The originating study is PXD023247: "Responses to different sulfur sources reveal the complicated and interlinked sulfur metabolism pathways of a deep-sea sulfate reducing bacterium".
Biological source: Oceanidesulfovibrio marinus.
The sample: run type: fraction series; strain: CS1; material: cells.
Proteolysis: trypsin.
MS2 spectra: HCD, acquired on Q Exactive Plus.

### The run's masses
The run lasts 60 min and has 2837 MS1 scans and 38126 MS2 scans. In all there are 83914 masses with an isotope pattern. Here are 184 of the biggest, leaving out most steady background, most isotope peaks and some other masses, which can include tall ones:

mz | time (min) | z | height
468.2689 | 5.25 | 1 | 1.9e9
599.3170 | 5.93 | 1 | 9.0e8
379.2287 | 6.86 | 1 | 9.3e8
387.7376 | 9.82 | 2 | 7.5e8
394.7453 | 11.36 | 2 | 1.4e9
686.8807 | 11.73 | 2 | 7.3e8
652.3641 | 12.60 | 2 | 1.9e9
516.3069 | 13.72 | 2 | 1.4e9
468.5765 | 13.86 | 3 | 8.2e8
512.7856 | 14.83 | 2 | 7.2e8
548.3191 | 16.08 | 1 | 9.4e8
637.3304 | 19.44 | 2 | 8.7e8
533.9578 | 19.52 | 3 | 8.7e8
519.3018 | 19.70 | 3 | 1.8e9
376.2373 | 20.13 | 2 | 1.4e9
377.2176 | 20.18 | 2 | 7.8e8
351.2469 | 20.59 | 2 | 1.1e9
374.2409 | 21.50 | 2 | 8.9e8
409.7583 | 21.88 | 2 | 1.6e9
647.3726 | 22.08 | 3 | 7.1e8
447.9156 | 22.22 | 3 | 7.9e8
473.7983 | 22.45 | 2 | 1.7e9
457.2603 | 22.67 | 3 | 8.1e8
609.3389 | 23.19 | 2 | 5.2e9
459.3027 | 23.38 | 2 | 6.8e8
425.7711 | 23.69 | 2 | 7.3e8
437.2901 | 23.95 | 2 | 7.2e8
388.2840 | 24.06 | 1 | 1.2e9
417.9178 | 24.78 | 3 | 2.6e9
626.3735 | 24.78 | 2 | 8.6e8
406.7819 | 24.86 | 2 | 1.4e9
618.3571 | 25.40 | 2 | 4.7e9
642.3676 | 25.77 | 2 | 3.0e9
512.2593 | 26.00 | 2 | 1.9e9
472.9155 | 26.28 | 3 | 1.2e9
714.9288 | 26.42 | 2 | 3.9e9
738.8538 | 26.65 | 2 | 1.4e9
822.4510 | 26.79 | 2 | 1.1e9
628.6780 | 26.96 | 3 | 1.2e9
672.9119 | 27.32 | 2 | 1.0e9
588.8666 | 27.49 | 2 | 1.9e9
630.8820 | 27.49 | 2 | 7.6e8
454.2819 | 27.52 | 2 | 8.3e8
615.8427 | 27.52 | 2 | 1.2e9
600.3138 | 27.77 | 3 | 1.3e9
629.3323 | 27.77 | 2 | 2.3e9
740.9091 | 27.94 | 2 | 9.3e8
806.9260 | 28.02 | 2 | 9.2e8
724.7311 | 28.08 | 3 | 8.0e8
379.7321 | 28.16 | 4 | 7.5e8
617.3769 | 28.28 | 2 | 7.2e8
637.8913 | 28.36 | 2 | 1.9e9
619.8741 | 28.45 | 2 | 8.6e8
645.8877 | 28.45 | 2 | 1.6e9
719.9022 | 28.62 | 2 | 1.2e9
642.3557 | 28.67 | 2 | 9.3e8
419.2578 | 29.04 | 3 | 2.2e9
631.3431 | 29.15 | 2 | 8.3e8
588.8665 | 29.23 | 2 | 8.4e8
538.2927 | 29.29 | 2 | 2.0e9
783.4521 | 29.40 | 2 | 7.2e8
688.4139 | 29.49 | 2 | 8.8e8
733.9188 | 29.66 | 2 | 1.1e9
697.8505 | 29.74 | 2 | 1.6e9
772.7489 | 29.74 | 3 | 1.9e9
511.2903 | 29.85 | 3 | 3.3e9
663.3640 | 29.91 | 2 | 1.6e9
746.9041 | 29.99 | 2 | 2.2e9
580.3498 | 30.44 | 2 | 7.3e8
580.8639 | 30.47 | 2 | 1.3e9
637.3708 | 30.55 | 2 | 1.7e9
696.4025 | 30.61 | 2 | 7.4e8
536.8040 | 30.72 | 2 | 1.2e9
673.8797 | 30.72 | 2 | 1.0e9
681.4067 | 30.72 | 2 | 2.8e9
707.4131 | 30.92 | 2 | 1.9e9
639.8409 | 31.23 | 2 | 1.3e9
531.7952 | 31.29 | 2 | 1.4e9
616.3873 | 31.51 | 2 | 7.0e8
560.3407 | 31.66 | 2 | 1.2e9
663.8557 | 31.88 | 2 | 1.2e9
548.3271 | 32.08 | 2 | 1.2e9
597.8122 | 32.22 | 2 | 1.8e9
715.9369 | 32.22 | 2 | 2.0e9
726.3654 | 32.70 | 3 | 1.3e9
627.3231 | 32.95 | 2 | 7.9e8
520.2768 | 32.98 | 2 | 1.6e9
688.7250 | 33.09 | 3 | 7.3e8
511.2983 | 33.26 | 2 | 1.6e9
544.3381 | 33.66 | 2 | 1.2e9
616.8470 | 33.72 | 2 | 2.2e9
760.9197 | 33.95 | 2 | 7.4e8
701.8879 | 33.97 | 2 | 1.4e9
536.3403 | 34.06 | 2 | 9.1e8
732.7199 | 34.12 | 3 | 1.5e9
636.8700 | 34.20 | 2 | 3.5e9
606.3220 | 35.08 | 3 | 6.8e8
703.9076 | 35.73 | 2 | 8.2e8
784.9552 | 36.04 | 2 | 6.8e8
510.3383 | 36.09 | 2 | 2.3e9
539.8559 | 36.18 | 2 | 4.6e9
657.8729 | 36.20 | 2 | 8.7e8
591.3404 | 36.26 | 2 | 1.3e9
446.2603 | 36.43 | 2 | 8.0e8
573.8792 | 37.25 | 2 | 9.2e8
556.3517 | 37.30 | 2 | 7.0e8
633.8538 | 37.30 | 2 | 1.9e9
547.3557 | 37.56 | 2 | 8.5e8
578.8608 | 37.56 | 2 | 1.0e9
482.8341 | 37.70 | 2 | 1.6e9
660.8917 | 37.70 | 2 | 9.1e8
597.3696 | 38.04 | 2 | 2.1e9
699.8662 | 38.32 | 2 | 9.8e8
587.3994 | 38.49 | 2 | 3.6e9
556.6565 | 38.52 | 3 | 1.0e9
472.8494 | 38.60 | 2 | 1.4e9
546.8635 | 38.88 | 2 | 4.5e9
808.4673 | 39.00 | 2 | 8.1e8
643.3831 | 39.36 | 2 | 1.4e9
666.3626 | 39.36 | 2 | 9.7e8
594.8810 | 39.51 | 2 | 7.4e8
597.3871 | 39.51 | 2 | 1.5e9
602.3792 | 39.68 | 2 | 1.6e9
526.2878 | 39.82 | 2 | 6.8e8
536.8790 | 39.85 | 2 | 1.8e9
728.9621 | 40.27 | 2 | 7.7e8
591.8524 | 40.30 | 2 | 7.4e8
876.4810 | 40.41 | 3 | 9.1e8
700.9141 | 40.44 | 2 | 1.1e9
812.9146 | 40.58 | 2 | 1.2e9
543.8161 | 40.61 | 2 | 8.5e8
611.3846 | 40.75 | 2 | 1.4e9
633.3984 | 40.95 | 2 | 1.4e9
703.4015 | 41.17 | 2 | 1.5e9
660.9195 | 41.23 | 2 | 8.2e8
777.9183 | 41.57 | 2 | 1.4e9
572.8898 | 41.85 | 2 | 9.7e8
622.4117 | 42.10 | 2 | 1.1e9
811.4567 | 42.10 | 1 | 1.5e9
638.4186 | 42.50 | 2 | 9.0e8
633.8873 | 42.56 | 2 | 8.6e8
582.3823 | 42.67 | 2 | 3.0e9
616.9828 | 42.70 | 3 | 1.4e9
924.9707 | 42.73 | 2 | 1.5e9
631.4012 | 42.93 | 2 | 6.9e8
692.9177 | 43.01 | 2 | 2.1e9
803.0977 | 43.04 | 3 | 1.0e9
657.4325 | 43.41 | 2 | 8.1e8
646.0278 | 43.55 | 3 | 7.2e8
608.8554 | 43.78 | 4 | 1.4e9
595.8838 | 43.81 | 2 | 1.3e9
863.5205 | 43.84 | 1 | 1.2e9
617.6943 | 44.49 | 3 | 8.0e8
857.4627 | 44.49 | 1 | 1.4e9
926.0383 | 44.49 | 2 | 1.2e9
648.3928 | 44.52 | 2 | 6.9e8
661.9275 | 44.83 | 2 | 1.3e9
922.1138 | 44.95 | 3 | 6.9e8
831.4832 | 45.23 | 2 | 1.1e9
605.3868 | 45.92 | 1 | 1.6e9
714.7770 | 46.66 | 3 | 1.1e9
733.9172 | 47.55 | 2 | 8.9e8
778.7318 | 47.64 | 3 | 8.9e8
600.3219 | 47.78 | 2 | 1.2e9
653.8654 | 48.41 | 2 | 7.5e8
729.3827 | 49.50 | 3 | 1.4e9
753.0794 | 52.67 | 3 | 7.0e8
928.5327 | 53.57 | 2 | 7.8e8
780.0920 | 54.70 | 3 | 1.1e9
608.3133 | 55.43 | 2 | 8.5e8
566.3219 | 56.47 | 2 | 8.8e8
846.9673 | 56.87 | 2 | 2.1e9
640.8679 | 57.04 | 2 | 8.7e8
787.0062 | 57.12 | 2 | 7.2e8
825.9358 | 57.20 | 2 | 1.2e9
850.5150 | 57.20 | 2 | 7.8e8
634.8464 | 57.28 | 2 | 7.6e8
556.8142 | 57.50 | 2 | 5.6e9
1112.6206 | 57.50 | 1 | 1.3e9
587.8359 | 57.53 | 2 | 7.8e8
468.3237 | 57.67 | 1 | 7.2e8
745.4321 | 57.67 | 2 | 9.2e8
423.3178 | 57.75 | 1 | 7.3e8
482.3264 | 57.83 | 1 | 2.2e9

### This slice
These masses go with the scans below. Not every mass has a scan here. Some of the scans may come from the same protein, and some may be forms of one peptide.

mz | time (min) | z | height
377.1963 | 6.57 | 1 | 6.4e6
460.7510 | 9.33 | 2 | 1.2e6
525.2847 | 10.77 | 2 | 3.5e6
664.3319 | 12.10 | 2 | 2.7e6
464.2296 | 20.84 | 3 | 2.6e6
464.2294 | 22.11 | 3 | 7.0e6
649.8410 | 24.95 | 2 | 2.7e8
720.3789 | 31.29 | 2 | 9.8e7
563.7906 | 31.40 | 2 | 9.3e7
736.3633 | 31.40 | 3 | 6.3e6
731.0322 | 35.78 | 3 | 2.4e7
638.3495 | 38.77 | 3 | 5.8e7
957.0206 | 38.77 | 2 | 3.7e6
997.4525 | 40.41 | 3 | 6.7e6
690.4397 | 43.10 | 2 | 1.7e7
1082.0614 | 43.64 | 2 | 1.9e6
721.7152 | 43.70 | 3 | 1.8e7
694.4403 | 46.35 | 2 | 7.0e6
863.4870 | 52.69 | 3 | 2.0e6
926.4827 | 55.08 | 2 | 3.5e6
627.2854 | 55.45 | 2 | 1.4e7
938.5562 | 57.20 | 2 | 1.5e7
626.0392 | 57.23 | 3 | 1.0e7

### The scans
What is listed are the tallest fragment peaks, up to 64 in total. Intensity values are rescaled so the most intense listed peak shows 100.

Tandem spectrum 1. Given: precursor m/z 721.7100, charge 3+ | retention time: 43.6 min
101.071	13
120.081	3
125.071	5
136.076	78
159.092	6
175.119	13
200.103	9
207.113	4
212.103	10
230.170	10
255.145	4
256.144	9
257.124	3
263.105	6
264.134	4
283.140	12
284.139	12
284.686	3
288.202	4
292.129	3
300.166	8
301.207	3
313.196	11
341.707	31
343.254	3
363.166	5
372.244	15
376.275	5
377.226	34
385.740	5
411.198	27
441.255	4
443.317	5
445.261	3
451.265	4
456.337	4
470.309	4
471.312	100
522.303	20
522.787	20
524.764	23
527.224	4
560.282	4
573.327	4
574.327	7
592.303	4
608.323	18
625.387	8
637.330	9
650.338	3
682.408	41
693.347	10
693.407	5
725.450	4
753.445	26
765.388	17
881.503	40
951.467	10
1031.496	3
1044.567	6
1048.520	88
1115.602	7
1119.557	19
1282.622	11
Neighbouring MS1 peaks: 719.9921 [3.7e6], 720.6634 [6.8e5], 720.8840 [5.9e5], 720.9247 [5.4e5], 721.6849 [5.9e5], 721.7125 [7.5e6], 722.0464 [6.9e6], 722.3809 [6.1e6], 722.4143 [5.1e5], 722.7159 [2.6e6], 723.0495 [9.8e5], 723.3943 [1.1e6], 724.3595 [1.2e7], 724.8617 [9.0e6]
Peptide call: [TMT6plex]-AAVPGGAQYAPWQDAYLR
Estimated probability: 99%
From: Leucine-binding protein domain-containing protein (DQK91_20595, A0A6P1ZBK3)
Ions assigned: 101.071 is Q immonium, 136.076 is Y immonium, 159.092 is W immonium, 175.119 is y1, 200.103 is int. AQ, 212.103 is int. PGG, 230.170 is cleaved tag, 256.144 is int. PW-CO, 257.124 is int. GAQ, 264.134 is int. QY-CO, 283.140 is int. PGGA, 284.139 is int. PW, 288.202 is y2, 292.129 is int. QY, 301.207 is b1, 363.166 is int. AQY, 372.244 is b2, 411.198 is int. PGGAQ, 443.317 is a3, 451.265 is y3, 471.312 is b3, 522.303 is y4, 524.764 is y8++, 527.224 is int. PWQD, 560.282 is y9++, 625.387 is b5, 637.330 is y5, 682.408 is b6, 725.450 is a7, 753.445 is b7, 765.388 is y6, 881.503 is b8, 951.467 is y7, 1031.496 is y8-NH3, 1044.567 is b9, 1048.520 is y8, 1115.602 is b10, 1119.557 is y9, 1282.622 is y10

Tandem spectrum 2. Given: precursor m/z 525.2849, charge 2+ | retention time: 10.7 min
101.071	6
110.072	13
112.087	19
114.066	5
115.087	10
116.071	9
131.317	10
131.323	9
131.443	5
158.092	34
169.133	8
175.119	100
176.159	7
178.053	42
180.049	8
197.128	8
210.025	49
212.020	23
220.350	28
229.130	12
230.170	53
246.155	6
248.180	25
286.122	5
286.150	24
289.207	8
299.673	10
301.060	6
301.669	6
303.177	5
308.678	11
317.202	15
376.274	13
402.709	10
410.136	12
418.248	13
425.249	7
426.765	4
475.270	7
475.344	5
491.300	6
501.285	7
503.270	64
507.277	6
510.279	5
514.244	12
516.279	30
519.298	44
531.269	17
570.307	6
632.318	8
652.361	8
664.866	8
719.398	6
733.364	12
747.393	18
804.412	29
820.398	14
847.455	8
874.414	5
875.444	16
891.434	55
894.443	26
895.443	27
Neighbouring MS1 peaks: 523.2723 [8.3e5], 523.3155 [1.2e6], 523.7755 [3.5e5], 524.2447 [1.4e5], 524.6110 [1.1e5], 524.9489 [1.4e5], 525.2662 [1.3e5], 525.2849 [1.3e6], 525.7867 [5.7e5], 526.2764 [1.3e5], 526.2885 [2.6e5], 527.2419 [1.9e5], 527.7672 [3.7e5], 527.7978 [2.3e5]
Peptide call: [TMT6plex]-STTPMGAR
Estimated probability: 99%
From: 2-oxoacid:ferredoxin oxidoreductase subunit beta (DQK91_11440, A0A6P1ZIK0)
Ions assigned: 112.087 is R-NH3 immonium, 158.092 is y1-NH3, 175.119 is y1, 229.130 is y2-NH3, 230.170 is cleaved tag, 246.155 is y2, 286.122 is int. PMG, 286.150 is y3-NH3, 289.207 is a1, 303.177 is y3, 317.202 is b1, 418.248 is b2, 491.300 is a3, 501.285 is b3-H2O, 514.244 is y5-NH3, 516.279 is parent-H2O++, 519.298 is b3, 531.269 is y5, 632.318 is y6, 719.398 is a5, 733.364 is y7, 747.393 is b5, 804.412 is b6, 847.455 is a7, 875.444 is b7

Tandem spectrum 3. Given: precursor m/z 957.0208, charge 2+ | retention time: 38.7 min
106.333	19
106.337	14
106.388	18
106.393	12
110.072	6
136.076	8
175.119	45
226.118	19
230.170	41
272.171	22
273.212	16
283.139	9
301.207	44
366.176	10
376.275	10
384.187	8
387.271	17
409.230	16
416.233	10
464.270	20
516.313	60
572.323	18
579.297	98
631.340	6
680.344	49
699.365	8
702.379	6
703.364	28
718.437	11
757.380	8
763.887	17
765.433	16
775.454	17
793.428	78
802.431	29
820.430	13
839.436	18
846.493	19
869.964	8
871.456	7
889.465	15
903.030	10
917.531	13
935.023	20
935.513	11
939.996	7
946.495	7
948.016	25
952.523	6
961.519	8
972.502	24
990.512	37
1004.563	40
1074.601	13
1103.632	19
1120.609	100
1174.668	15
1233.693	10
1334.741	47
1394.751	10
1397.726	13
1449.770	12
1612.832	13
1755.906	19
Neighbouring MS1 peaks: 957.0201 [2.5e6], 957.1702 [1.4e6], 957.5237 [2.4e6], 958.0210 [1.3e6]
Peptide call: [TMT6plex]-AYDTIPAIHADELVR
Estimated probability: 99%
From: MBL fold metallo-hydrolase (E8L03_16055, A0ABX6NMV6)
Ions assigned: 110.072 is H immonium, 136.076 is Y immonium, 175.119 is y1, 230.170 is cleaved tag, 273.212 is a1, 301.207 is b1, 387.271 is y3, 464.270 is b2, 516.313 is y4, 579.297 is b3, 631.340 is y5, 680.344 is b4, 699.365 is b11++, 702.379 is y6, 763.887 is b12++, 765.433 is a5, 793.428 is b5, 820.430 is b13++, 839.436 is y7, 869.964 is b14++, 948.016 is parent-H2O++, 952.523 is y8, 961.519 is b7, 1074.601 is b8, 1120.609 is y10, 1233.693 is y11, 1334.741 is y12, 1397.726 is b11, 1449.770 is y13, 1612.832 is y14

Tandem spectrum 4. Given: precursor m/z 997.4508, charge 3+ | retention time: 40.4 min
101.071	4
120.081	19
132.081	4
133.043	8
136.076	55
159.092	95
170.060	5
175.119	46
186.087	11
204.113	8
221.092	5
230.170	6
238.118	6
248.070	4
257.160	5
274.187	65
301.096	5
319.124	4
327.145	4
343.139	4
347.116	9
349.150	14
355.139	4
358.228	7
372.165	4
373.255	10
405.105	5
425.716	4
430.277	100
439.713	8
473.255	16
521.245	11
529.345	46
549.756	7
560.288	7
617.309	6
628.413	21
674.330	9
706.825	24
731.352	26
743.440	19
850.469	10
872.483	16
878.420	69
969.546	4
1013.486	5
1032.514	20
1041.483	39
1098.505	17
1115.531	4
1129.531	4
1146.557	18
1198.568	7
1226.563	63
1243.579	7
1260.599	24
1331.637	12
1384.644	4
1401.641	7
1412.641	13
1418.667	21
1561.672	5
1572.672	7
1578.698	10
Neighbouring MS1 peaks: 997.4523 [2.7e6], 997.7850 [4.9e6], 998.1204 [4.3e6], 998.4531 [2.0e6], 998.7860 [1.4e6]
Peptide call: [TMT6plex]-QDSGGGFYGQWC[Carbamidomethyl]SANNC[Carbamidomethyl]EDVVGVVR
Estimated probability: 99%
From: Uncharacterized protein (E8L03_10730, A0ABX6NGN4)
Ions assigned: 101.071 is Q immonium, 120.081 is F immonium, 133.043 is C(cam) immonium, 136.076 is Y immonium, 159.092 is W immonium, 175.119 is y1, 186.087 is int. GQ, 221.092 is int. YG, 230.170 is cleaved tag, 248.070 is int. C[Carbamidomethyl]S, 257.160 is y2-NH3, 274.187 is y2, 319.124 is int. WC[Carbamidomethyl]-CO, 347.116 is int. WC[Carbamidomethyl], 349.150 is int. YGQ, 358.228 is b1, 372.165 is int. GQW, 373.255 is y3, 405.105 is int. C[Carbamidomethyl]ED, 430.277 is y4, 473.255 is b2, 529.345 is y5, 560.288 is b3, 617.309 is b4, 628.413 is y6, 674.330 is b5, 731.352 is b6, 743.440 is y7, 872.483 is y8, 878.420 is b7, 1013.486 is a8, 1032.514 is y9, 1041.483 is b8, 1098.505 is b9, 1129.531 is y10-NH3, 1146.557 is y10, 1198.568 is a10, 1226.563 is b10, 1243.579 is y11-NH3, 1260.599 is y11, 1331.637 is y12, 1384.644 is a11, 1401.641 is y13-NH3, 1412.641 is b11, 1418.667 is y13, 1561.672 is y14-NH3, 1572.672 is b12, 1578.698 is y14

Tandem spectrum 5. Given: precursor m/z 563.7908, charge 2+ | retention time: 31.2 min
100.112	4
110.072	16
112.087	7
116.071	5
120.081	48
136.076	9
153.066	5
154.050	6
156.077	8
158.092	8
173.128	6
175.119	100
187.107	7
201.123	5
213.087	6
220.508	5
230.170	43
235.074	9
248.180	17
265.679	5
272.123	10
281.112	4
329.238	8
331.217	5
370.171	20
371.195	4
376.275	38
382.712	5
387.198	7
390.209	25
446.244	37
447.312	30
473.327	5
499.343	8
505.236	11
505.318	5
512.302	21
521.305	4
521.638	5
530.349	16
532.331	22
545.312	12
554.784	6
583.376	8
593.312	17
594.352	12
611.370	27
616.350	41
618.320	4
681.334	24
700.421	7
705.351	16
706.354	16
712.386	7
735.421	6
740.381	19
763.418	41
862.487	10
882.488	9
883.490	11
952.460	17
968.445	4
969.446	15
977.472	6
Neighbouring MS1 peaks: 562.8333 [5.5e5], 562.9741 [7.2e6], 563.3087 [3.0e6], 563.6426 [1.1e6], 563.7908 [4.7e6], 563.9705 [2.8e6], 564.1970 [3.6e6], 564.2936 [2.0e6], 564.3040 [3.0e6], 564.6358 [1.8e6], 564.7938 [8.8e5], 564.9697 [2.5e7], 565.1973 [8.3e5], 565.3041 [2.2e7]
Peptide call: [TMT6plex]-TDFFPDR
Estimated probability: 95%
From: MBL fold metallo-hydrolase (E8L03_16055, A0ABX6NMV6)
Ions assigned: 112.087 is R-NH3 immonium, 120.081 is F immonium, 158.092 is y1-NH3, 175.119 is y1, 230.170 is cleaved tag, 331.217 is b1, 370.171 is y3-NH3, 387.198 is y3, 446.244 is b2, 554.784 is parent-H2O++, 593.312 is b3, 681.334 is y5, 712.386 is a4, 740.381 is b4, 952.460 is b6

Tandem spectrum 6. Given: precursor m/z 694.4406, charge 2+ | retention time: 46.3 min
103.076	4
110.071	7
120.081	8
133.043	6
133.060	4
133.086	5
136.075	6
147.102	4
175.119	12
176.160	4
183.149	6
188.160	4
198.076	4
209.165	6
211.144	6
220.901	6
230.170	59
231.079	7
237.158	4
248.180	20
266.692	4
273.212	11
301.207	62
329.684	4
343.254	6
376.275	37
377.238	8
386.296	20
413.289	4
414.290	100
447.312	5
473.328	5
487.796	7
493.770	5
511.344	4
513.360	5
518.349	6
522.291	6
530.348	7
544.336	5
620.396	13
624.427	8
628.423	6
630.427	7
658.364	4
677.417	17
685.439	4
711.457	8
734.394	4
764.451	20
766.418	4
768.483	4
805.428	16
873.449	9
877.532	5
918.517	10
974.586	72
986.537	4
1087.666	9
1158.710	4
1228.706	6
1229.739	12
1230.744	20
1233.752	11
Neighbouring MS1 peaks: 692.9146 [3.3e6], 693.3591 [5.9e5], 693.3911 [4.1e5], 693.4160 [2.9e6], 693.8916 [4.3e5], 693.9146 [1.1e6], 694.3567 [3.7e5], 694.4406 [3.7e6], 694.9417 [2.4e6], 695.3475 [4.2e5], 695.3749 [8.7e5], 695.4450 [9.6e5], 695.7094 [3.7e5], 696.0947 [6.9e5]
Peptide call: [TMT6plex]-ALPLSGPFK[TMT6plex]
Estimated probability: 99%
From: Leucine-binding protein domain-containing protein (DQK91_20595, A0A6P1ZBK3)
Ions assigned: 120.081 is F immonium, 183.149 is int. LP-CO, 211.144 is int. LP, 230.170 is cleaved tag, 273.212 is a1, 301.207 is b1, 376.275 is y1, 386.296 is a2, 414.290 is b2, 487.796 is y7++, 511.344 is b3, 544.336 is y8++, 620.396 is y3, 624.427 is b4, 677.417 is y4, 685.439 is parent-H2O++, 711.457 is b5, 764.451 is y5, 768.483 is b6, 877.532 is y6, 974.586 is y7, 1087.666 is y8

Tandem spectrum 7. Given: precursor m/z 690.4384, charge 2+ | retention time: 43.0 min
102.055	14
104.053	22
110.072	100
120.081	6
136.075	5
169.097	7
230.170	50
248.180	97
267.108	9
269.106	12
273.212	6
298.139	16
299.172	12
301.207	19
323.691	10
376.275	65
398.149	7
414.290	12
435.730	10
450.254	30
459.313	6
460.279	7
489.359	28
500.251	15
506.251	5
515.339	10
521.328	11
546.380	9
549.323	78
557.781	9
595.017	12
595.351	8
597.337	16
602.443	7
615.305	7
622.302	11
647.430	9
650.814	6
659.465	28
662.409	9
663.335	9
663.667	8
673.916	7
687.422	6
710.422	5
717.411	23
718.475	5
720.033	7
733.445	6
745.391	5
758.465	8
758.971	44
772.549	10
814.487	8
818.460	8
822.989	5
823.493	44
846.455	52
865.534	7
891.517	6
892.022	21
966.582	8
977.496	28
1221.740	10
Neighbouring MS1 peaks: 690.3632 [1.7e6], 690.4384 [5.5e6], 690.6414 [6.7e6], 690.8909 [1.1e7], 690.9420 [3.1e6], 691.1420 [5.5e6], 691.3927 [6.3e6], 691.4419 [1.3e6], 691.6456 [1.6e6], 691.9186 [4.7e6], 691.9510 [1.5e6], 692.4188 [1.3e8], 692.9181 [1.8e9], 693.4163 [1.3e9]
Peptide call: [TMT6plex]-ALTFATGIK[TMT6plex]
Estimated probability: 99%
From: 2-oxoacid:ferredoxin oxidoreductase subunit beta (DQK91_11440, A0A6P1ZIK0)
Ions assigned: 120.081 is F immonium, 230.170 is cleaved tag, 273.212 is a1, 301.207 is b1, 376.275 is y1, 414.290 is b2, 489.359 is y2, 515.339 is b3, 546.380 is y3, 647.430 is y4, 662.409 is b4, 733.445 is b5, 865.534 is y6, 891.517 is b7, 966.582 is y7

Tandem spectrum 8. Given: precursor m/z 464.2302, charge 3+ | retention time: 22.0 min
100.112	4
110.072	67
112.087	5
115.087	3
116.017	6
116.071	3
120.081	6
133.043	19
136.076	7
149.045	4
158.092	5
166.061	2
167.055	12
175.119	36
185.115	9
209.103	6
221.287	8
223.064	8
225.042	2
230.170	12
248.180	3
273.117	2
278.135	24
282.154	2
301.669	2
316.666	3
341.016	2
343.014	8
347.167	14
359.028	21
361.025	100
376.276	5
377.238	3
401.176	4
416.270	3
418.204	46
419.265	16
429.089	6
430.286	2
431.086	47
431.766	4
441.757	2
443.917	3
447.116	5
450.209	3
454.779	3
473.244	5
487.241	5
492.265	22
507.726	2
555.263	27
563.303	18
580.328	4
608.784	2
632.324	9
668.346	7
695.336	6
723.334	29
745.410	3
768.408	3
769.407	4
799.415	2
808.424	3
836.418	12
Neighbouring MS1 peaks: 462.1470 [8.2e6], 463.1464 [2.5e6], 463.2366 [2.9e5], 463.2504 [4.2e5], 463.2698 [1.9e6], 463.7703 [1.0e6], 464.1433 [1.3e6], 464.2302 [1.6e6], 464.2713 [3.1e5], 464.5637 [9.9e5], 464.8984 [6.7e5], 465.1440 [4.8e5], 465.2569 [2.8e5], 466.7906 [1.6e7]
Peptide call: [TMT6plex]-FN[Deamidated]AC[Carbamidomethyl]LHAGDR
Estimated probability: 99%
From: Hydantoinase B/oxoprolinase family protein (E8L03_14580, A0ABX6NHM8)
Ions assigned: 110.072 is H immonium, 112.087 is R-NH3 immonium, 120.081 is F immonium, 133.043 is C(cam) immonium, 158.092 is y1-NH3, 175.119 is y1, 209.103 is int. HA, 230.170 is cleaved tag, 273.117 is y2-NH3, 278.135 is y5++, 347.167 is y3, 377.238 is b1, 401.176 is y4-NH3, 418.204 is y4, 450.209 is y8++, 487.241 is b6++, 492.265 is b2, 507.726 is y9++, 555.263 is y5, 563.303 is b3, 608.784 is b9++, 668.346 is y6, 695.336 is a4, 723.334 is b4, 808.424 is a5, 836.418 is b5

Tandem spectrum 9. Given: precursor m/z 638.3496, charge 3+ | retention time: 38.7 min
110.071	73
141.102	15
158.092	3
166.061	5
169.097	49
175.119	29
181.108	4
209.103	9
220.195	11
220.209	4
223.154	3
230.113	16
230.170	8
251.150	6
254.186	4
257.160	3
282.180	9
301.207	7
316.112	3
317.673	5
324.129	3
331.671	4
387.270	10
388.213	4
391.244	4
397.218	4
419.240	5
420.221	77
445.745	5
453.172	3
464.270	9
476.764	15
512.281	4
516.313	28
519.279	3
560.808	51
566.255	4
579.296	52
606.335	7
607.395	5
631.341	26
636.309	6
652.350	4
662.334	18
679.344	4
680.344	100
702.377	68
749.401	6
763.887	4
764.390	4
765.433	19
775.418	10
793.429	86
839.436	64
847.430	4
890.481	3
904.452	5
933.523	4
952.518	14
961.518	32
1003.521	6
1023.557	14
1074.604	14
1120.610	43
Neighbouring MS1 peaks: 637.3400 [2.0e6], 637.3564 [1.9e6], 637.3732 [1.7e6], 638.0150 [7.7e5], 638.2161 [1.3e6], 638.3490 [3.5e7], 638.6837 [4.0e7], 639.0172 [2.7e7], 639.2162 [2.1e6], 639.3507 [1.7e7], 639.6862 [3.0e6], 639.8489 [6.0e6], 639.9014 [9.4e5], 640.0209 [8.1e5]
The same neutral mass as scan 3, in a different charge state and at about the same time. The peaks in common include scan 3's y1, y3, y4, y5, y6, y7, y8 and y10.
Peptide call: [TMT6plex]-AYDTIPAIHADELVR
Estimated probability: 99%
From: MBL fold metallo-hydrolase (E8L03_16055, A0ABX6NMV6)
Ions assigned: 110.071 is H immonium, 141.102 is int. PA-CO, 158.092 is y1-NH3, 169.097 is int. PA, 175.119 is y1, 181.108 is int. HA-CO, 209.103 is int. HA, 223.154 is int. IH-CO, 230.170 is cleaved tag, 251.150 is int. IH, 257.160 is y2-NH3, 282.180 is int. IPA, 301.207 is b1, 316.112 is int. ADE, 324.129 is int. HAD, 387.270 is y3, 419.240 is int. PAIH, 420.221 is y7++, 453.172 is int. HADE, 464.270 is b2, 476.764 is y8++, 512.281 is y9++, 516.313 is y4, 560.808 is y10++, 579.296 is b3, 606.335 is b9++, 631.341 is y5, 652.350 is a4, 662.334 is b4-H2O, 680.344 is b4, 702.377 is y6, 763.887 is b12++, 764.390 is b12++ isotope, 765.433 is a5, 775.418 is b5-H2O, 793.429 is b5, 839.436 is y7, 890.481 is b6, 933.523 is a7, 952.518 is y8, 961.518 is b7, 1023.557 is y9, 1074.604 is b8, 1120.610 is y10

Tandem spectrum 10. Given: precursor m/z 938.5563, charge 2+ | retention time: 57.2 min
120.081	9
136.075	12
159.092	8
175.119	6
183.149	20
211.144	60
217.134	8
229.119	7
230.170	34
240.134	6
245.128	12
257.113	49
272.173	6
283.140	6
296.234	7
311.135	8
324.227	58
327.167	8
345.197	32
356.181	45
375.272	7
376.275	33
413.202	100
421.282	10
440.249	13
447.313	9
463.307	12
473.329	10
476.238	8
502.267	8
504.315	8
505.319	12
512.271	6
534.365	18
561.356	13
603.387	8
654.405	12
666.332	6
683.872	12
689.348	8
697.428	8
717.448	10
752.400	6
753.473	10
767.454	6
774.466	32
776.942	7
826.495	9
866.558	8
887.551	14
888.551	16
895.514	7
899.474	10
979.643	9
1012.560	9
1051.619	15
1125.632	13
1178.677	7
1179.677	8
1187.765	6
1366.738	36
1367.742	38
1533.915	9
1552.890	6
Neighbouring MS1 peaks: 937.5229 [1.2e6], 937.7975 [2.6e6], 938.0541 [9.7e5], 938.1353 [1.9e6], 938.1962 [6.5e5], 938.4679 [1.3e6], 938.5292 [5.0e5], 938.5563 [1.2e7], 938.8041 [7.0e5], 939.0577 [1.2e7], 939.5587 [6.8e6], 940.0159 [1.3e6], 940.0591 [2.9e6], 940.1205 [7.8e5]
Peptide call: [TMT6plex]-MDVNPILIEVFK[TMT6plex]
Estimated probability: 90%
From: Hydantoinase B/oxoprolinase family protein (E8L03_14580, A0ABX6NHM8)
Ions assigned: 120.081 is F immonium, 230.170 is cleaved tag, 376.275 is y1, 476.238 is b2, 689.348 is b4, 899.474 is b6, 1012.560 is b7, 1125.632 is b8, 1187.765 is y8

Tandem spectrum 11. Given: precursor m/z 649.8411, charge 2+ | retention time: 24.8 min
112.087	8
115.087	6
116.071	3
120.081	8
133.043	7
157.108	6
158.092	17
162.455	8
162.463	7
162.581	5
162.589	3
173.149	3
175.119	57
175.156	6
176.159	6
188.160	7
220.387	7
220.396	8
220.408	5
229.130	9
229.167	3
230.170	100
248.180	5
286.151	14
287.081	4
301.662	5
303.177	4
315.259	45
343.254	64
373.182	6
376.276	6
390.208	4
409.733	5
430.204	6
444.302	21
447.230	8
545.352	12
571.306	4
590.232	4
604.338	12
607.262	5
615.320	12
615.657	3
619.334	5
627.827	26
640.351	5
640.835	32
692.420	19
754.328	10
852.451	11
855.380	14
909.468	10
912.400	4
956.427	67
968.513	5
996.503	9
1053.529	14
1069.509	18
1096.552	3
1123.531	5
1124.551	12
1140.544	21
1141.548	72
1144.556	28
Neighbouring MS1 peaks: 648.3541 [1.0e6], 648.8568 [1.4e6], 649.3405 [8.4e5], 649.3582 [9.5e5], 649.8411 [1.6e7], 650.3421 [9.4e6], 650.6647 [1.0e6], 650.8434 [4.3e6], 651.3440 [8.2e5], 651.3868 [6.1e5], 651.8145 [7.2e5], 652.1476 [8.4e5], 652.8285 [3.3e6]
Peptide call: [TMT6plex]-ITTFC[Carbamidomethyl]GSGAR
Estimated probability: 99%
From: MBL fold metallo-hydrolase (E8L03_16055, A0ABX6NMV6)
Ions assigned: 112.087 is R-NH3 immonium, 120.081 is F immonium, 133.043 is C(cam) immonium, 157.108 is y1-H2O, 158.092 is y1-NH3, 175.119 is y1, 229.130 is y2-NH3, 230.170 is cleaved tag, 286.151 is y3-NH3, 303.177 is y3, 315.259 is a1, 343.254 is b1, 373.182 is y4-NH3, 390.208 is y4, 430.204 is y5-NH3, 444.302 is b2, 447.230 is y5, 545.352 is b3, 590.232 is y6-NH3, 607.262 is y6, 640.835 is parent-H2O++, 692.420 is b4, 754.328 is y7, 852.451 is b5, 855.380 is y8, 909.468 is b6, 956.427 is y9, 968.513 is a7, 996.503 is b7, 1053.529 is b8, 1124.551 is b9

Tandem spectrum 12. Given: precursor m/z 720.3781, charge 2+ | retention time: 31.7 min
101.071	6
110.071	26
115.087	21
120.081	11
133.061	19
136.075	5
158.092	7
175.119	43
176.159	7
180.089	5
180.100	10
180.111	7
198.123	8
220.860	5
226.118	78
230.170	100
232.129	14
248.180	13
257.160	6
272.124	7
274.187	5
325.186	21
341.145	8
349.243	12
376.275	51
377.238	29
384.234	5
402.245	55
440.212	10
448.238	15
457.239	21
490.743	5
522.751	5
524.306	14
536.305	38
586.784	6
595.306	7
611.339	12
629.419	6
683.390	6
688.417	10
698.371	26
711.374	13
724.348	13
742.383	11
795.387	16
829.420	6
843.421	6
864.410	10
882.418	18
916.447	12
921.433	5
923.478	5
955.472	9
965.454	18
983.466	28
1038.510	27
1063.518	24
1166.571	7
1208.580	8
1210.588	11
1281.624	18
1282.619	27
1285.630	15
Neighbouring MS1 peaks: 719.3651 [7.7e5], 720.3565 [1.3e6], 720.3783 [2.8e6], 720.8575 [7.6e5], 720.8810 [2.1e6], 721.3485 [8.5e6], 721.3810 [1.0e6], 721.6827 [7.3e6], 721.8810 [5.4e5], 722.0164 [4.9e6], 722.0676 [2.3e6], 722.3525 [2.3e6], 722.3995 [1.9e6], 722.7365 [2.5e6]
Peptide call: [TMT6plex]-FFSSPQDQVR
Estimated probability: 99%
From: Leucine-binding protein domain-containing protein (DQK91_20595, A0A6P1ZBK3)
Ions assigned: 101.071 is Q immonium, 120.081 is F immonium, 158.092 is y1-NH3, 175.119 is y1, 230.170 is cleaved tag, 257.160 is y2-NH3, 272.124 is int. SSP, 274.187 is y2, 341.145 is int. PQD, 349.243 is a1, 377.238 is b1, 384.234 is y3-H2O, 402.245 is y3, 524.306 is b2, 611.339 is b3, 698.371 is b4, 711.374 is parent-H2O++, 742.383 is y6, 829.420 is y7, 916.447 is y8, 923.478 is b6, 1038.510 is b7, 1063.518 is y9, 1166.571 is b8

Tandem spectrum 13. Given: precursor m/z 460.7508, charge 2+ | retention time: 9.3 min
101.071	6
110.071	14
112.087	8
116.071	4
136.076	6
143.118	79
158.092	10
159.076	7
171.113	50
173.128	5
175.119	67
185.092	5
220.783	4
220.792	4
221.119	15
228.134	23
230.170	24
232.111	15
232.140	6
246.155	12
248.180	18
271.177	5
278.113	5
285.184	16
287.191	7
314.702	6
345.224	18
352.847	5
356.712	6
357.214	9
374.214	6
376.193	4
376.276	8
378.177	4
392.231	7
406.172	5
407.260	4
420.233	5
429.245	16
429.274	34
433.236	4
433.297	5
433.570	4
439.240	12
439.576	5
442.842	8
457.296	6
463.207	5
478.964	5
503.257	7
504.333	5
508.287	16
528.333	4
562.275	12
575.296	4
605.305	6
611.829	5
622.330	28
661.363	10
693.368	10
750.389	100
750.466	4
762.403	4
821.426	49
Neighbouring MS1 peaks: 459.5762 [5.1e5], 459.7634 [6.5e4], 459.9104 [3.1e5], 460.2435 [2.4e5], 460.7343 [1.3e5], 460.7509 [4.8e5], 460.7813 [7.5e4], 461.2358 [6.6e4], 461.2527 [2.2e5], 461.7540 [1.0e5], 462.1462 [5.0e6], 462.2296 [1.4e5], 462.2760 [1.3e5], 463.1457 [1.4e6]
Peptide call: VAGANYVAR
Estimated probability: 99%
From: 2-oxoacid:ferredoxin oxidoreductase subunit beta (DQK91_11440, A0A6P1ZIK0)
Ions assigned: 112.087 is R-NH3 immonium, 136.076 is Y immonium, 143.118 is a2, 158.092 is y1-NH3, 171.113 is b2, 175.119 is y1, 228.134 is b3, 246.155 is y2, 278.113 is int. NY, 345.224 is y3, 406.172 is int. GANY, 508.287 is y4, 605.305 is y5-NH3, 622.330 is y5, 693.368 is y6, 750.389 is y7, 821.426 is y8

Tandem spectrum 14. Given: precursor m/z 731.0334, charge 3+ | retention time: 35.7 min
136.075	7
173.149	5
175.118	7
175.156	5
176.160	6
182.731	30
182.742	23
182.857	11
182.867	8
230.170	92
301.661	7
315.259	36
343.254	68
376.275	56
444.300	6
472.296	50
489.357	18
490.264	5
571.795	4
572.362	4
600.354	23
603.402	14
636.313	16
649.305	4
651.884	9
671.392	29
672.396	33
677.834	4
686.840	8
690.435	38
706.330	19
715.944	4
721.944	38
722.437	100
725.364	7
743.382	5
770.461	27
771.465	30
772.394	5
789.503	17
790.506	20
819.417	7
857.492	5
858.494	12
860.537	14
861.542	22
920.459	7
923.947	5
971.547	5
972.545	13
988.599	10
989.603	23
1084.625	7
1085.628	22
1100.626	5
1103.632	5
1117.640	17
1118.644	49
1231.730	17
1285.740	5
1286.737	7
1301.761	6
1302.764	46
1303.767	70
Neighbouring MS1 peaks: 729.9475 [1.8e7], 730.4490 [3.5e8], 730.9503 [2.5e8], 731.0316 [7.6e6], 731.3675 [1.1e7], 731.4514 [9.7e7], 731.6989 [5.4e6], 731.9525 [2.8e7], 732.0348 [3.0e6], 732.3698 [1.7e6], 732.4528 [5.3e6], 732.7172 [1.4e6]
Peptide call: [TMT6plex]-DRPFAYYETLGGGMGATR
Estimated probability: 90%
From: Hydantoinase B/oxoprolinase family protein (E8L03_14580, A0ABX6NHM8)
Ions assigned: 136.075 is Y immonium, 175.118 is y1, 230.170 is cleaved tag, 490.264 is b6++, 571.795 is b7++, 636.313 is b8++, 649.305 is y7, 677.834 is b9-H2O++, 686.840 is b9++, 706.330 is y8, 743.382 is b10++, 819.417 is y9, 920.459 is y10, 923.947 is y17++
Further peaks fit a co-eluting peptide: [TMT6plex]-IEQAVSNLK[TMT6plex]/2 at m/z 730.45, with 376.275 is y1, 472.296 is b2, 489.357 is y2, 600.354 is b3, 603.402 is y3, 671.392 is b4, 690.435 is y4, 770.461 is b5, 789.503 is y5, 857.492 is b6, 860.537 is y6, 988.599 is y7, 1084.625 is b8, 1117.640 is y8

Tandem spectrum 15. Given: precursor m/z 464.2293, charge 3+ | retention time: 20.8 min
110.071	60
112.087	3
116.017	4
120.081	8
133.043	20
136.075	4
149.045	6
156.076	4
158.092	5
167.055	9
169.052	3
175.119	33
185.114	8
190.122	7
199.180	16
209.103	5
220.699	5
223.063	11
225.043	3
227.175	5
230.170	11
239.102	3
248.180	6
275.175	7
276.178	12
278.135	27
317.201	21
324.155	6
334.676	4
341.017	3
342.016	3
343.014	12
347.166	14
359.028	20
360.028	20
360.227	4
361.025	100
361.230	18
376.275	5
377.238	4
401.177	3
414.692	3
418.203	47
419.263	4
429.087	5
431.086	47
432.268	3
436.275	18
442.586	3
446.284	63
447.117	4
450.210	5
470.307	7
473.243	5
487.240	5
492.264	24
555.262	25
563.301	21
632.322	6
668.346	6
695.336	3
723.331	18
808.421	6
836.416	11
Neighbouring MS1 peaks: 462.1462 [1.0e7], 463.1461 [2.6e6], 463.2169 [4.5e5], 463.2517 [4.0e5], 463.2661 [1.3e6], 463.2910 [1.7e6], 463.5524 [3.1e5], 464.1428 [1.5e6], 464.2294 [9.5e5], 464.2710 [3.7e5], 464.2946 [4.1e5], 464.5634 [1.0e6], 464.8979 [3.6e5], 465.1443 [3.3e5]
The same precursor as scan 8. Recurring here: scan 8's b6++, y1, y3, y4, y5, y5++, y6 and y8++.
Peptide call: [TMT6plex]-FN[Deamidated]AC[Carbamidomethyl]LHAGDR
Estimated probability: 99%
From: Hydantoinase B/oxoprolinase family protein (E8L03_14580, A0ABX6NHM8)
Ions assigned: 110.071 is H immonium, 112.087 is R-NH3 immonium, 120.081 is F immonium, 133.043 is C(cam) immonium, 158.092 is y1-NH3, 175.119 is y1, 230.170 is cleaved tag, 278.135 is y5++, 334.676 is y6++, 347.166 is y3, 377.238 is b1, 401.177 is y4-NH3, 414.692 is y7++, 418.203 is y4, 450.210 is y8++, 487.240 is b6++, 492.264 is b2, 555.262 is y5, 563.301 is b3, 668.346 is y6, 695.336 is a4, 723.331 is b4, 808.421 is a5, 836.416 is b5

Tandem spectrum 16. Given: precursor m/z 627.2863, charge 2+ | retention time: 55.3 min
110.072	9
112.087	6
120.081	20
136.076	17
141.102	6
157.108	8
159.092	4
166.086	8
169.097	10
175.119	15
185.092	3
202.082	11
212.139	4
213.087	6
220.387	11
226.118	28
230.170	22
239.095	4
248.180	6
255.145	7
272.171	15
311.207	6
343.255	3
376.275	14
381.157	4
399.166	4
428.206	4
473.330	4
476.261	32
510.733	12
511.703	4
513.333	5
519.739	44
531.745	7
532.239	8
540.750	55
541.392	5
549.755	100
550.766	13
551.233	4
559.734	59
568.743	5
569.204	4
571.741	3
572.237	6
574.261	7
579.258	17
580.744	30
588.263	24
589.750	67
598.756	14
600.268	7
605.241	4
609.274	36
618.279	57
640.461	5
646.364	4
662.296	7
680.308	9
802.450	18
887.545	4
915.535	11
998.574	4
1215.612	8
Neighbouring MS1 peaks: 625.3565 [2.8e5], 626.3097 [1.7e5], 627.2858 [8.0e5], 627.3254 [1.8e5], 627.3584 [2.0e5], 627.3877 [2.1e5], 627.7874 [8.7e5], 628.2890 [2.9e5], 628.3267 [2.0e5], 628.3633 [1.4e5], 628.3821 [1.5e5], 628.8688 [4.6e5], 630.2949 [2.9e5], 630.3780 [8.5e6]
Peptide call: unidentified

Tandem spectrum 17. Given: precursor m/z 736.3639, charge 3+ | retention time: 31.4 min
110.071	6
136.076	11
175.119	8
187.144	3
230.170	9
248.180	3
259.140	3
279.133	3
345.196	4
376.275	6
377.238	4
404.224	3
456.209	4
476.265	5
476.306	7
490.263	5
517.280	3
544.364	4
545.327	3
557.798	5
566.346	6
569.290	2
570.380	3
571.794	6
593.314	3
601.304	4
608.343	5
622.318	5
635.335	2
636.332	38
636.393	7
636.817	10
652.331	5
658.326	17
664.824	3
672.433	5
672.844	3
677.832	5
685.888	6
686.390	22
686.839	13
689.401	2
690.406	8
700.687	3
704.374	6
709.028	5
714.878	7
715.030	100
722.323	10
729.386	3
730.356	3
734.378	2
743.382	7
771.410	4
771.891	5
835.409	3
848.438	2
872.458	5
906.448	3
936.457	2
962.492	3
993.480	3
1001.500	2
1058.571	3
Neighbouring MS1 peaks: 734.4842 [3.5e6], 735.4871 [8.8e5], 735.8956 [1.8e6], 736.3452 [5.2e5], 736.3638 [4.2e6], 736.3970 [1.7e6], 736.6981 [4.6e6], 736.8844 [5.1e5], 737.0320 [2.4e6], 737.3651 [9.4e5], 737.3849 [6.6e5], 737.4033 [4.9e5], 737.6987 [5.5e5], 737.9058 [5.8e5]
Compared with scan 14, this peptide measures about 15.99 Da heavier. Shared peaks include that scan's b6++, b7++, b9++, b10++ and y1. Shifted by that mass: scan 14's y8 to 722.323, y9 to 835.409, y10 to 936.457.
Peptide call: [TMT6plex]-DRPFAYYETLGGGM[Oxidation]GATR
Estimated probability: 99%
From: Hydantoinase B/oxoprolinase family protein (E8L03_14580, A0ABX6NHM8)
Ions assigned: 136.076 is Y immonium, 175.119 is y1, 230.170 is cleaved tag, 259.140 is y2-NH3, 345.196 is b1, 404.224 is y4, 490.263 is b6++, 571.794 is b7++, 601.304 is y7-CH4SO, 658.326 is y8-CH4SO, 677.832 is b9-H2O++, 686.839 is b9++, 715.030 is parent-CH4SO+++, 722.323 is y8, 730.356 is parent-H2O+++, 734.378 is b10-H2O++, 743.382 is b10++, 771.410 is y9-CH4SO, 771.891 is b11++, 835.409 is y9, 872.458 is y10-CH4SO, 936.457 is y10, 962.492 is b6-NH3, 1001.500 is y11-CH4SO

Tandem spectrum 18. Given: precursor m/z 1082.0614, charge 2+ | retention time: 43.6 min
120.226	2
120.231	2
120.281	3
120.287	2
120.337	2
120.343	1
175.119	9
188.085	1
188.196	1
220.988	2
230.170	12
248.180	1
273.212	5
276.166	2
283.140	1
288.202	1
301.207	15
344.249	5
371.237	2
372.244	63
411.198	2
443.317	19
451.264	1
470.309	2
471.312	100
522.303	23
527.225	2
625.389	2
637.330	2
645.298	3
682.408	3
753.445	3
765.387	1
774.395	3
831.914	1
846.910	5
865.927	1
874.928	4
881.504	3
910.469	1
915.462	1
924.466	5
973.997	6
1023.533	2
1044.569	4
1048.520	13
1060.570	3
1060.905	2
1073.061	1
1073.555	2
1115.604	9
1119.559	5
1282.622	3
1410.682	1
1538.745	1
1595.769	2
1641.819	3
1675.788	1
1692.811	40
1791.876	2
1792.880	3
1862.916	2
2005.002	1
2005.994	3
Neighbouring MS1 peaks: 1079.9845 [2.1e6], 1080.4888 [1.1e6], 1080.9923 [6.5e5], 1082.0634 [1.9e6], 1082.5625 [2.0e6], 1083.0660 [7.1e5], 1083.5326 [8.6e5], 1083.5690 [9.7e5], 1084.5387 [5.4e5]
The same neutral mass as scan 1, at another charge and at about the same time. The peaks in common include scan 1's y2, y3, y4, y5, y6, y8, y9 and y10.
Peptide call: [TMT6plex]-AAVPGGAQYAPWQDAYLR
Estimated probability: 99%
From: Leucine-binding protein domain-containing protein (DQK91_20595, A0A6P1ZBK3)
Ions assigned: 175.119 is y1, 230.170 is cleaved tag, 273.212 is a1, 283.140 is int. PGGA, 288.202 is y2, 301.207 is b1, 344.249 is a2, 372.244 is b2, 411.198 is int. PGGAQ, 443.317 is a3, 451.264 is y3, 471.312 is b3, 522.303 is y4, 527.225 is int. PWQD, 625.389 is b5, 637.330 is y5, 682.408 is b6, 753.445 is b7, 765.387 is y6, 846.910 is y15++, 881.504 is b8, 1044.569 is b9, 1048.520 is y8, 1073.061 is parent-H2O++, 1073.555 is parent-NH3++, 1115.604 is b10, 1119.559 is y9, 1282.622 is y10, 1410.682 is y11, 1538.745 is y13, 1595.769 is y14, 1641.819 is b14, 1675.788 is y15-NH3, 1692.811 is y15, 1791.876 is y16, 1792.880 is y16 isotope, 1862.916 is y17

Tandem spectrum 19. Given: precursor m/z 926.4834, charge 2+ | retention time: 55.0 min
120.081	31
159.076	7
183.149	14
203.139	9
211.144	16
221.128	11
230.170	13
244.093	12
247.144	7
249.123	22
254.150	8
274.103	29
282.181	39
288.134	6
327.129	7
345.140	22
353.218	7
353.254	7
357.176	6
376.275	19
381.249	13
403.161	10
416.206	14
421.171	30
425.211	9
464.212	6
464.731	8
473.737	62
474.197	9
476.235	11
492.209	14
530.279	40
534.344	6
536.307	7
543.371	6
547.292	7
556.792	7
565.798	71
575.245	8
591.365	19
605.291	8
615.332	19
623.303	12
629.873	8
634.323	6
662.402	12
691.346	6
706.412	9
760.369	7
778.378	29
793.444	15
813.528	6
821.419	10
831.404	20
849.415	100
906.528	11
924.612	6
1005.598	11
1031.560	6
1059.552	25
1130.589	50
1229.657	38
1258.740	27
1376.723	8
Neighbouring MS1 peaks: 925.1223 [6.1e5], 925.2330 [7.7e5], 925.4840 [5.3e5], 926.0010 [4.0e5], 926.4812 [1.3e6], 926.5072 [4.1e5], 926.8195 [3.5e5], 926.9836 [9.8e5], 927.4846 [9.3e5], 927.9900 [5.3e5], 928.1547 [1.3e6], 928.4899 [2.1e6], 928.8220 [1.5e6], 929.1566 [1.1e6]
Peptide call: [TMT6plex]-DTTSGSAPLAVFTGDAL
Estimated probability: 99%
From: MBL fold metallo-hydrolase (E8L03_16055, A0ABX6NMV6)
Ions assigned: 120.081 is F immonium, 203.139 is y2, 230.170 is cleaved tag, 244.093 is int. GDA, 274.103 is int. TGD, 282.181 is int. APL, 345.140 is int. TGDA, 353.218 is int. APLA, 357.176 is y4-H2O, 381.249 is int. PLAV, 421.171 is int. FTGD, 476.235 is y5, 547.292 is b3, 605.291 is y6-H2O, 623.303 is y6, 634.323 is b4, 691.346 is b5, 760.369 is b6-H2O, 778.378 is b6, 821.419 is a7, 831.404 is b7-H2O, 849.415 is b7, 1031.560 is a9, 1059.552 is b9, 1130.589 is b10, 1229.657 is b11, 1376.723 is b12

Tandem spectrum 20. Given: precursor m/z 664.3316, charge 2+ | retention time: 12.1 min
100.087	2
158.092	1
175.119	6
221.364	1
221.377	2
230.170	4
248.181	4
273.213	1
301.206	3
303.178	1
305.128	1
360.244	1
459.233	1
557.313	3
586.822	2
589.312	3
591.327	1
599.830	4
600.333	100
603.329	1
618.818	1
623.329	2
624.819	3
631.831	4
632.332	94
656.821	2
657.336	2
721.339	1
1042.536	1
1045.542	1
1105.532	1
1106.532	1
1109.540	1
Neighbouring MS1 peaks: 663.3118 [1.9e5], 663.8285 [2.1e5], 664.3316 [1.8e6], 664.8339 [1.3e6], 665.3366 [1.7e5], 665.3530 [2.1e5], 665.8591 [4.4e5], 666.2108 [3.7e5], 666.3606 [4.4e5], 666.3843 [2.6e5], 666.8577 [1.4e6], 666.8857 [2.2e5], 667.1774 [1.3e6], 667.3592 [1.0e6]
Peptide call: [TMT6plex]-ASGM[Oxidation]EITAM[Oxidation]R
Estimated probability: 90%
From: Leucine-binding protein domain-containing protein (DQK91_20595, A0A6P1ZBK3)
Ions assigned: 158.092 is y1-NH3, 175.119 is y1, 230.170 is cleaved tag, 273.213 is a1, 301.206 is b1, 305.128 is y2-NH3, 360.244 is a2, 589.312 is y5-H2O, 632.332 is parent-CH4SO++, 657.336 is b5-CH4SO, 721.339 is b5

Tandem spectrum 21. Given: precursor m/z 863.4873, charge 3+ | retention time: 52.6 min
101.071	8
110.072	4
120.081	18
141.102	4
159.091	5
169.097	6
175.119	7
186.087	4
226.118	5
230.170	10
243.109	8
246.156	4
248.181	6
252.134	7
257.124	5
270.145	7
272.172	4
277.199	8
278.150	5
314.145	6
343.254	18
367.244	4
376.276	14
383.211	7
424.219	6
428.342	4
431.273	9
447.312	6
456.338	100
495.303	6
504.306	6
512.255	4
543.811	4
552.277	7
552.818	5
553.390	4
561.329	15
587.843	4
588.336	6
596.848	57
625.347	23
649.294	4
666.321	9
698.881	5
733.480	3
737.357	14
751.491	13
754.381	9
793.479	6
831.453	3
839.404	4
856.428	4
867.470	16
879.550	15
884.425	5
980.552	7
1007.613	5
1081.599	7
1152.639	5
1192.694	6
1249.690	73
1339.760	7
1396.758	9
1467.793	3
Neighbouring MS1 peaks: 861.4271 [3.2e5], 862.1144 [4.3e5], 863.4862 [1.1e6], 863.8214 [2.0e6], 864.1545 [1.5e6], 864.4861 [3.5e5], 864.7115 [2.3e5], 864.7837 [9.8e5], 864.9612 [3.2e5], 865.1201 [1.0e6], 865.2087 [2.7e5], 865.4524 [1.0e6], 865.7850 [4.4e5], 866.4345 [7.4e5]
Peptide call: [TMT6plex]-LIPPTQQNAFPATIIELEHAR
Estimated probability: 99%
From: Leucine-binding protein domain-containing protein (DQK91_20595, A0A6P1ZBK3)
Ions assigned: 101.071 is Q immonium, 110.072 is H immonium, 120.081 is F immonium, 141.102 is int. PA-CO, 169.097 is int. PA, 175.119 is y1, 186.087 is int. NA, 230.170 is cleaved tag, 243.109 is int. QN, 246.156 is y2, 252.134 is int. PAT-H2O, 257.124 is int. QQ, 270.145 is int. PAT, 314.145 is int. QNA, 343.254 is b1, 383.211 is y3, 424.219 is int. PPTQ, 428.342 is a2, 456.338 is b2, 512.255 is y4, 552.277 is int. PPTQQ, 553.390 is b3, 625.347 is y5, 666.321 is int. PPTQQN, 698.881 is y12++, 733.480 is b5-H2O, 737.357 is y6-NH3, 751.491 is b5, 754.381 is y6, 867.470 is y7, 879.550 is b6, 980.552 is y8, 1007.613 is b7, 1081.599 is y9, 1152.639 is y10, 1192.694 is b9, 1249.690 is y11, 1339.760 is b10, 1396.758 is y12, 1467.793 is y13

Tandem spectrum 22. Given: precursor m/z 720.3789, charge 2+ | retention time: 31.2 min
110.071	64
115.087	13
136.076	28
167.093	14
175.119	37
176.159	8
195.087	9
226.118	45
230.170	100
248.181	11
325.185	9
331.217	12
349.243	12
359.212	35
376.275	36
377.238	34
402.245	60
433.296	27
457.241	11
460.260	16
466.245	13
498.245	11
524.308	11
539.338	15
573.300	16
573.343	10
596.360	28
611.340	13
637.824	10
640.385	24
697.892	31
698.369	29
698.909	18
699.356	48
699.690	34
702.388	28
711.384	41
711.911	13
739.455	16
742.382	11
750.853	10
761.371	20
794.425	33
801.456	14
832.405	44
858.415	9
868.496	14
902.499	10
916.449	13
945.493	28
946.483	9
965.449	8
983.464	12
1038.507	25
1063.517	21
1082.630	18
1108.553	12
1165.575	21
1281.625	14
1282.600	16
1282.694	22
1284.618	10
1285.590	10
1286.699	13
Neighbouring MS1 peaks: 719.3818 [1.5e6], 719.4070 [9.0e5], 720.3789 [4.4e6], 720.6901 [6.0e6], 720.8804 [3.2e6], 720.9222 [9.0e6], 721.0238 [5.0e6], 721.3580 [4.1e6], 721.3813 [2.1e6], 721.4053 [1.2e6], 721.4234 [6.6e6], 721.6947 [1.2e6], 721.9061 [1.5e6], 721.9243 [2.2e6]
Same precursor as scan 12. Shared peaks include scan 12's b3, b4, b7, y1, y3, y6, y8 and y9.
Peptide call: [TMT6plex]-FFSSPQDQVR
Estimated probability: 99%
From: Leucine-binding protein domain-containing protein (DQK91_20595, A0A6P1ZBK3)
Ions assigned: 175.119 is y1, 230.170 is cleaved tag, 349.243 is a1, 377.238 is b1, 402.245 is y3, 524.308 is b2, 611.340 is b3, 698.369 is b4, 742.382 is y6, 916.449 is y8, 1038.507 is b7, 1063.517 is y9
Further peaks fit a co-eluting peptide: [TMT6plex]-ETLEVTYK[TMT6plex]/2 at m/z 720.92, with 376.275 is y1, 460.260 is b2, 539.338 is y2, 573.343 is b3, 640.385 is y3, 702.388 is b4, 739.455 is y4, 801.456 is b5, 868.496 is y5, 902.499 is b6, 1082.630 is y7

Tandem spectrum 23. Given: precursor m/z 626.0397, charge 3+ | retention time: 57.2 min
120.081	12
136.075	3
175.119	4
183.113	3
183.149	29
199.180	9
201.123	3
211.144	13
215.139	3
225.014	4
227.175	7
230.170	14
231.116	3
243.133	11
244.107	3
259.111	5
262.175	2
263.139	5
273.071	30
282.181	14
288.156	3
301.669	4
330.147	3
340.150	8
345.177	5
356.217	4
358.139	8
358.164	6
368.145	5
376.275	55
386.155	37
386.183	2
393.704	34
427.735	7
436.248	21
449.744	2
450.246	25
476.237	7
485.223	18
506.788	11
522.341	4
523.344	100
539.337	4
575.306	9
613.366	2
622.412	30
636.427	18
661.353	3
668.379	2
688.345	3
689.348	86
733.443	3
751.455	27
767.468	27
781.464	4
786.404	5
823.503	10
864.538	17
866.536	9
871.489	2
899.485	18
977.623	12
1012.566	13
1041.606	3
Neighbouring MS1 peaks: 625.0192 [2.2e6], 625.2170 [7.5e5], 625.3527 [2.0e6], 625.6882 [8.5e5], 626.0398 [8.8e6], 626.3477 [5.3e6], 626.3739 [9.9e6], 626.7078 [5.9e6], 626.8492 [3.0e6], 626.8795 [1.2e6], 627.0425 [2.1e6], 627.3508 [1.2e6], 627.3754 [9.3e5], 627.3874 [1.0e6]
The same neutral mass as scan 10, in a different charge state and at about the same time. Shared peaks include that scan's b2, b4, b6, b7 and y1.
Peptide call: [TMT6plex]-MDVNPILIEVFK[TMT6plex]
Estimated probability: 99%
From: Hydantoinase B/oxoprolinase family protein (E8L03_14580, A0ABX6NHM8)
Ions assigned: 120.081 is F immonium, 183.149 is int. PI-CO, 199.180 is int. IL-CO, 211.144 is int. PI, 215.139 is int. IE-CO, 227.175 is int. IL, 230.170 is cleaved tag, 243.133 is int. IE, 262.175 is y2++, 356.217 is int. LIE, 376.275 is y1, 476.237 is b2, 523.344 is y2, 575.306 is b3, 622.412 is y3, 661.353 is a4, 689.348 is b4, 733.443 is y4-H2O, 751.455 is y4, 786.404 is b5, 864.538 is y5, 871.489 is a6, 899.485 is b6, 977.623 is y6, 1012.566 is b7

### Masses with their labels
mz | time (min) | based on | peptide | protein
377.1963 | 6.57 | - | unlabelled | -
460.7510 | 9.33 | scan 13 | VAGANYVAR | 2-oxoacid:ferredoxin oxidoreductase subunit beta (A0A6P1ZIK0)
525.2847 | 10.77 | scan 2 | [TMT6plex]-STTPMGAR | 2-oxoacid:ferredoxin oxidoreductase subunit beta (A0A6P1ZIK0)
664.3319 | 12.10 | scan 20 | [TMT6plex]-ASGM[Oxidation]EITAM[Oxidation]R | Leucine-binding protein domain-containing protein (A0A6P1ZBK3)
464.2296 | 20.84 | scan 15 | [TMT6plex]-FN[Deamidated]AC[Carbamidomethyl]LHAGDR | Hydantoinase B/oxoprolinase family protein (A0ABX6NHM8)
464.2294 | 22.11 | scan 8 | [TMT6plex]-FN[Deamidated]AC[Carbamidomethyl]LHAGDR | Hydantoinase B/oxoprolinase family protein (A0ABX6NHM8)
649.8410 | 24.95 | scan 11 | [TMT6plex]-ITTFC[Carbamidomethyl]GSGAR | MBL fold metallo-hydrolase (A0ABX6NMV6)
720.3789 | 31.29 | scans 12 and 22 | [TMT6plex]-FFSSPQDQVR | Leucine-binding protein domain-containing protein (A0A6P1ZBK3)
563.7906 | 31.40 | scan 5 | [TMT6plex]-TDFFPDR | MBL fold metallo-hydrolase (A0ABX6NMV6)
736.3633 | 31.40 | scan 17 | [TMT6plex]-DRPFAYYETLGGGM[Oxidation]GATR | Hydantoinase B/oxoprolinase family protein (A0ABX6NHM8)
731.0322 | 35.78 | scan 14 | [TMT6plex]-DRPFAYYETLGGGMGATR | Hydantoinase B/oxoprolinase family protein (A0ABX6NHM8)
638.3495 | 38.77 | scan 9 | [TMT6plex]-AYDTIPAIHADELVR | MBL fold metallo-hydrolase (A0ABX6NMV6)
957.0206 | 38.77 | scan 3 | [TMT6plex]-AYDTIPAIHADELVR | MBL fold metallo-hydrolase (A0ABX6NMV6)
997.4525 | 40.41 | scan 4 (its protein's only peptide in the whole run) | [TMT6plex]-QDSGGGFYGQWC[Carbamidomethyl]SANNC[Carbamidomethyl]EDVVGVVR | Uncharacterized protein (A0ABX6NGN4) (rests on one peptide)
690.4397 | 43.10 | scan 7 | [TMT6plex]-ALTFATGIK[TMT6plex] | 2-oxoacid:ferredoxin oxidoreductase subunit beta (A0A6P1ZIK0)
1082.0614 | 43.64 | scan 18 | [TMT6plex]-AAVPGGAQYAPWQDAYLR | Leucine-binding protein domain-containing protein (A0A6P1ZBK3)
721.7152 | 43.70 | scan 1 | [TMT6plex]-AAVPGGAQYAPWQDAYLR | Leucine-binding protein domain-containing protein (A0A6P1ZBK3)
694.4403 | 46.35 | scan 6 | [TMT6plex]-ALPLSGPFK[TMT6plex] | Leucine-binding protein domain-containing protein (A0A6P1ZBK3)
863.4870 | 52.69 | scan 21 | [TMT6plex]-LIPPTQQNAFPATIIELEHAR | Leucine-binding protein domain-containing protein (A0A6P1ZBK3)
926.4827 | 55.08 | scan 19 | [TMT6plex]-DTTSGSAPLAVFTGDAL | MBL fold metallo-hydrolase (A0ABX6NMV6)
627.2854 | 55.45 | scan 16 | unlabelled | -
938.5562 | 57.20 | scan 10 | [TMT6plex]-MDVNPILIEVFK[TMT6plex] | Hydantoinase B/oxoprolinase family protein (A0ABX6NHM8)
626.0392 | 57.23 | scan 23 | [TMT6plex]-MDVNPILIEVFK[TMT6plex] | Hydantoinase B/oxoprolinase family protein (A0ABX6NHM8)

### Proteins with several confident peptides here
- Scans 1, 6, 12, 18, 20, 21 and 22: 5 peptides of Leucine-binding protein domain-containing protein (DQK91_20595, A0A6P1ZBK3). These scans cover residues 110-127, 220-240, 289-297, 389-398 and 436-445 of its 650 residues.
- Scans 2, 7 and 13: 3 peptides of 2-oxoacid:ferredoxin oxidoreductase subunit beta (DQK91_11440, A0A6P1ZIK0). These scans cover residues 77-85, 139-146 and 167-175 of its 279 residues.
- Scans 3, 5, 9, 11 and 19: 4 peptides of MBL fold metallo-hydrolase (E8L03_16055, A0ABX6NMV6). These scans cover residues 120-136, 144-150, 350-364 and 411-420 of its 456 residues.
- Scans 8, 10, 14, 15, 17 and 23: 3 peptides of Hydantoinase B/oxoprolinase family protein (E8L03_14580, A0ABX6NHM8). These scans cover residues 1-12, 378-395 and 503-512 of its 526 residues.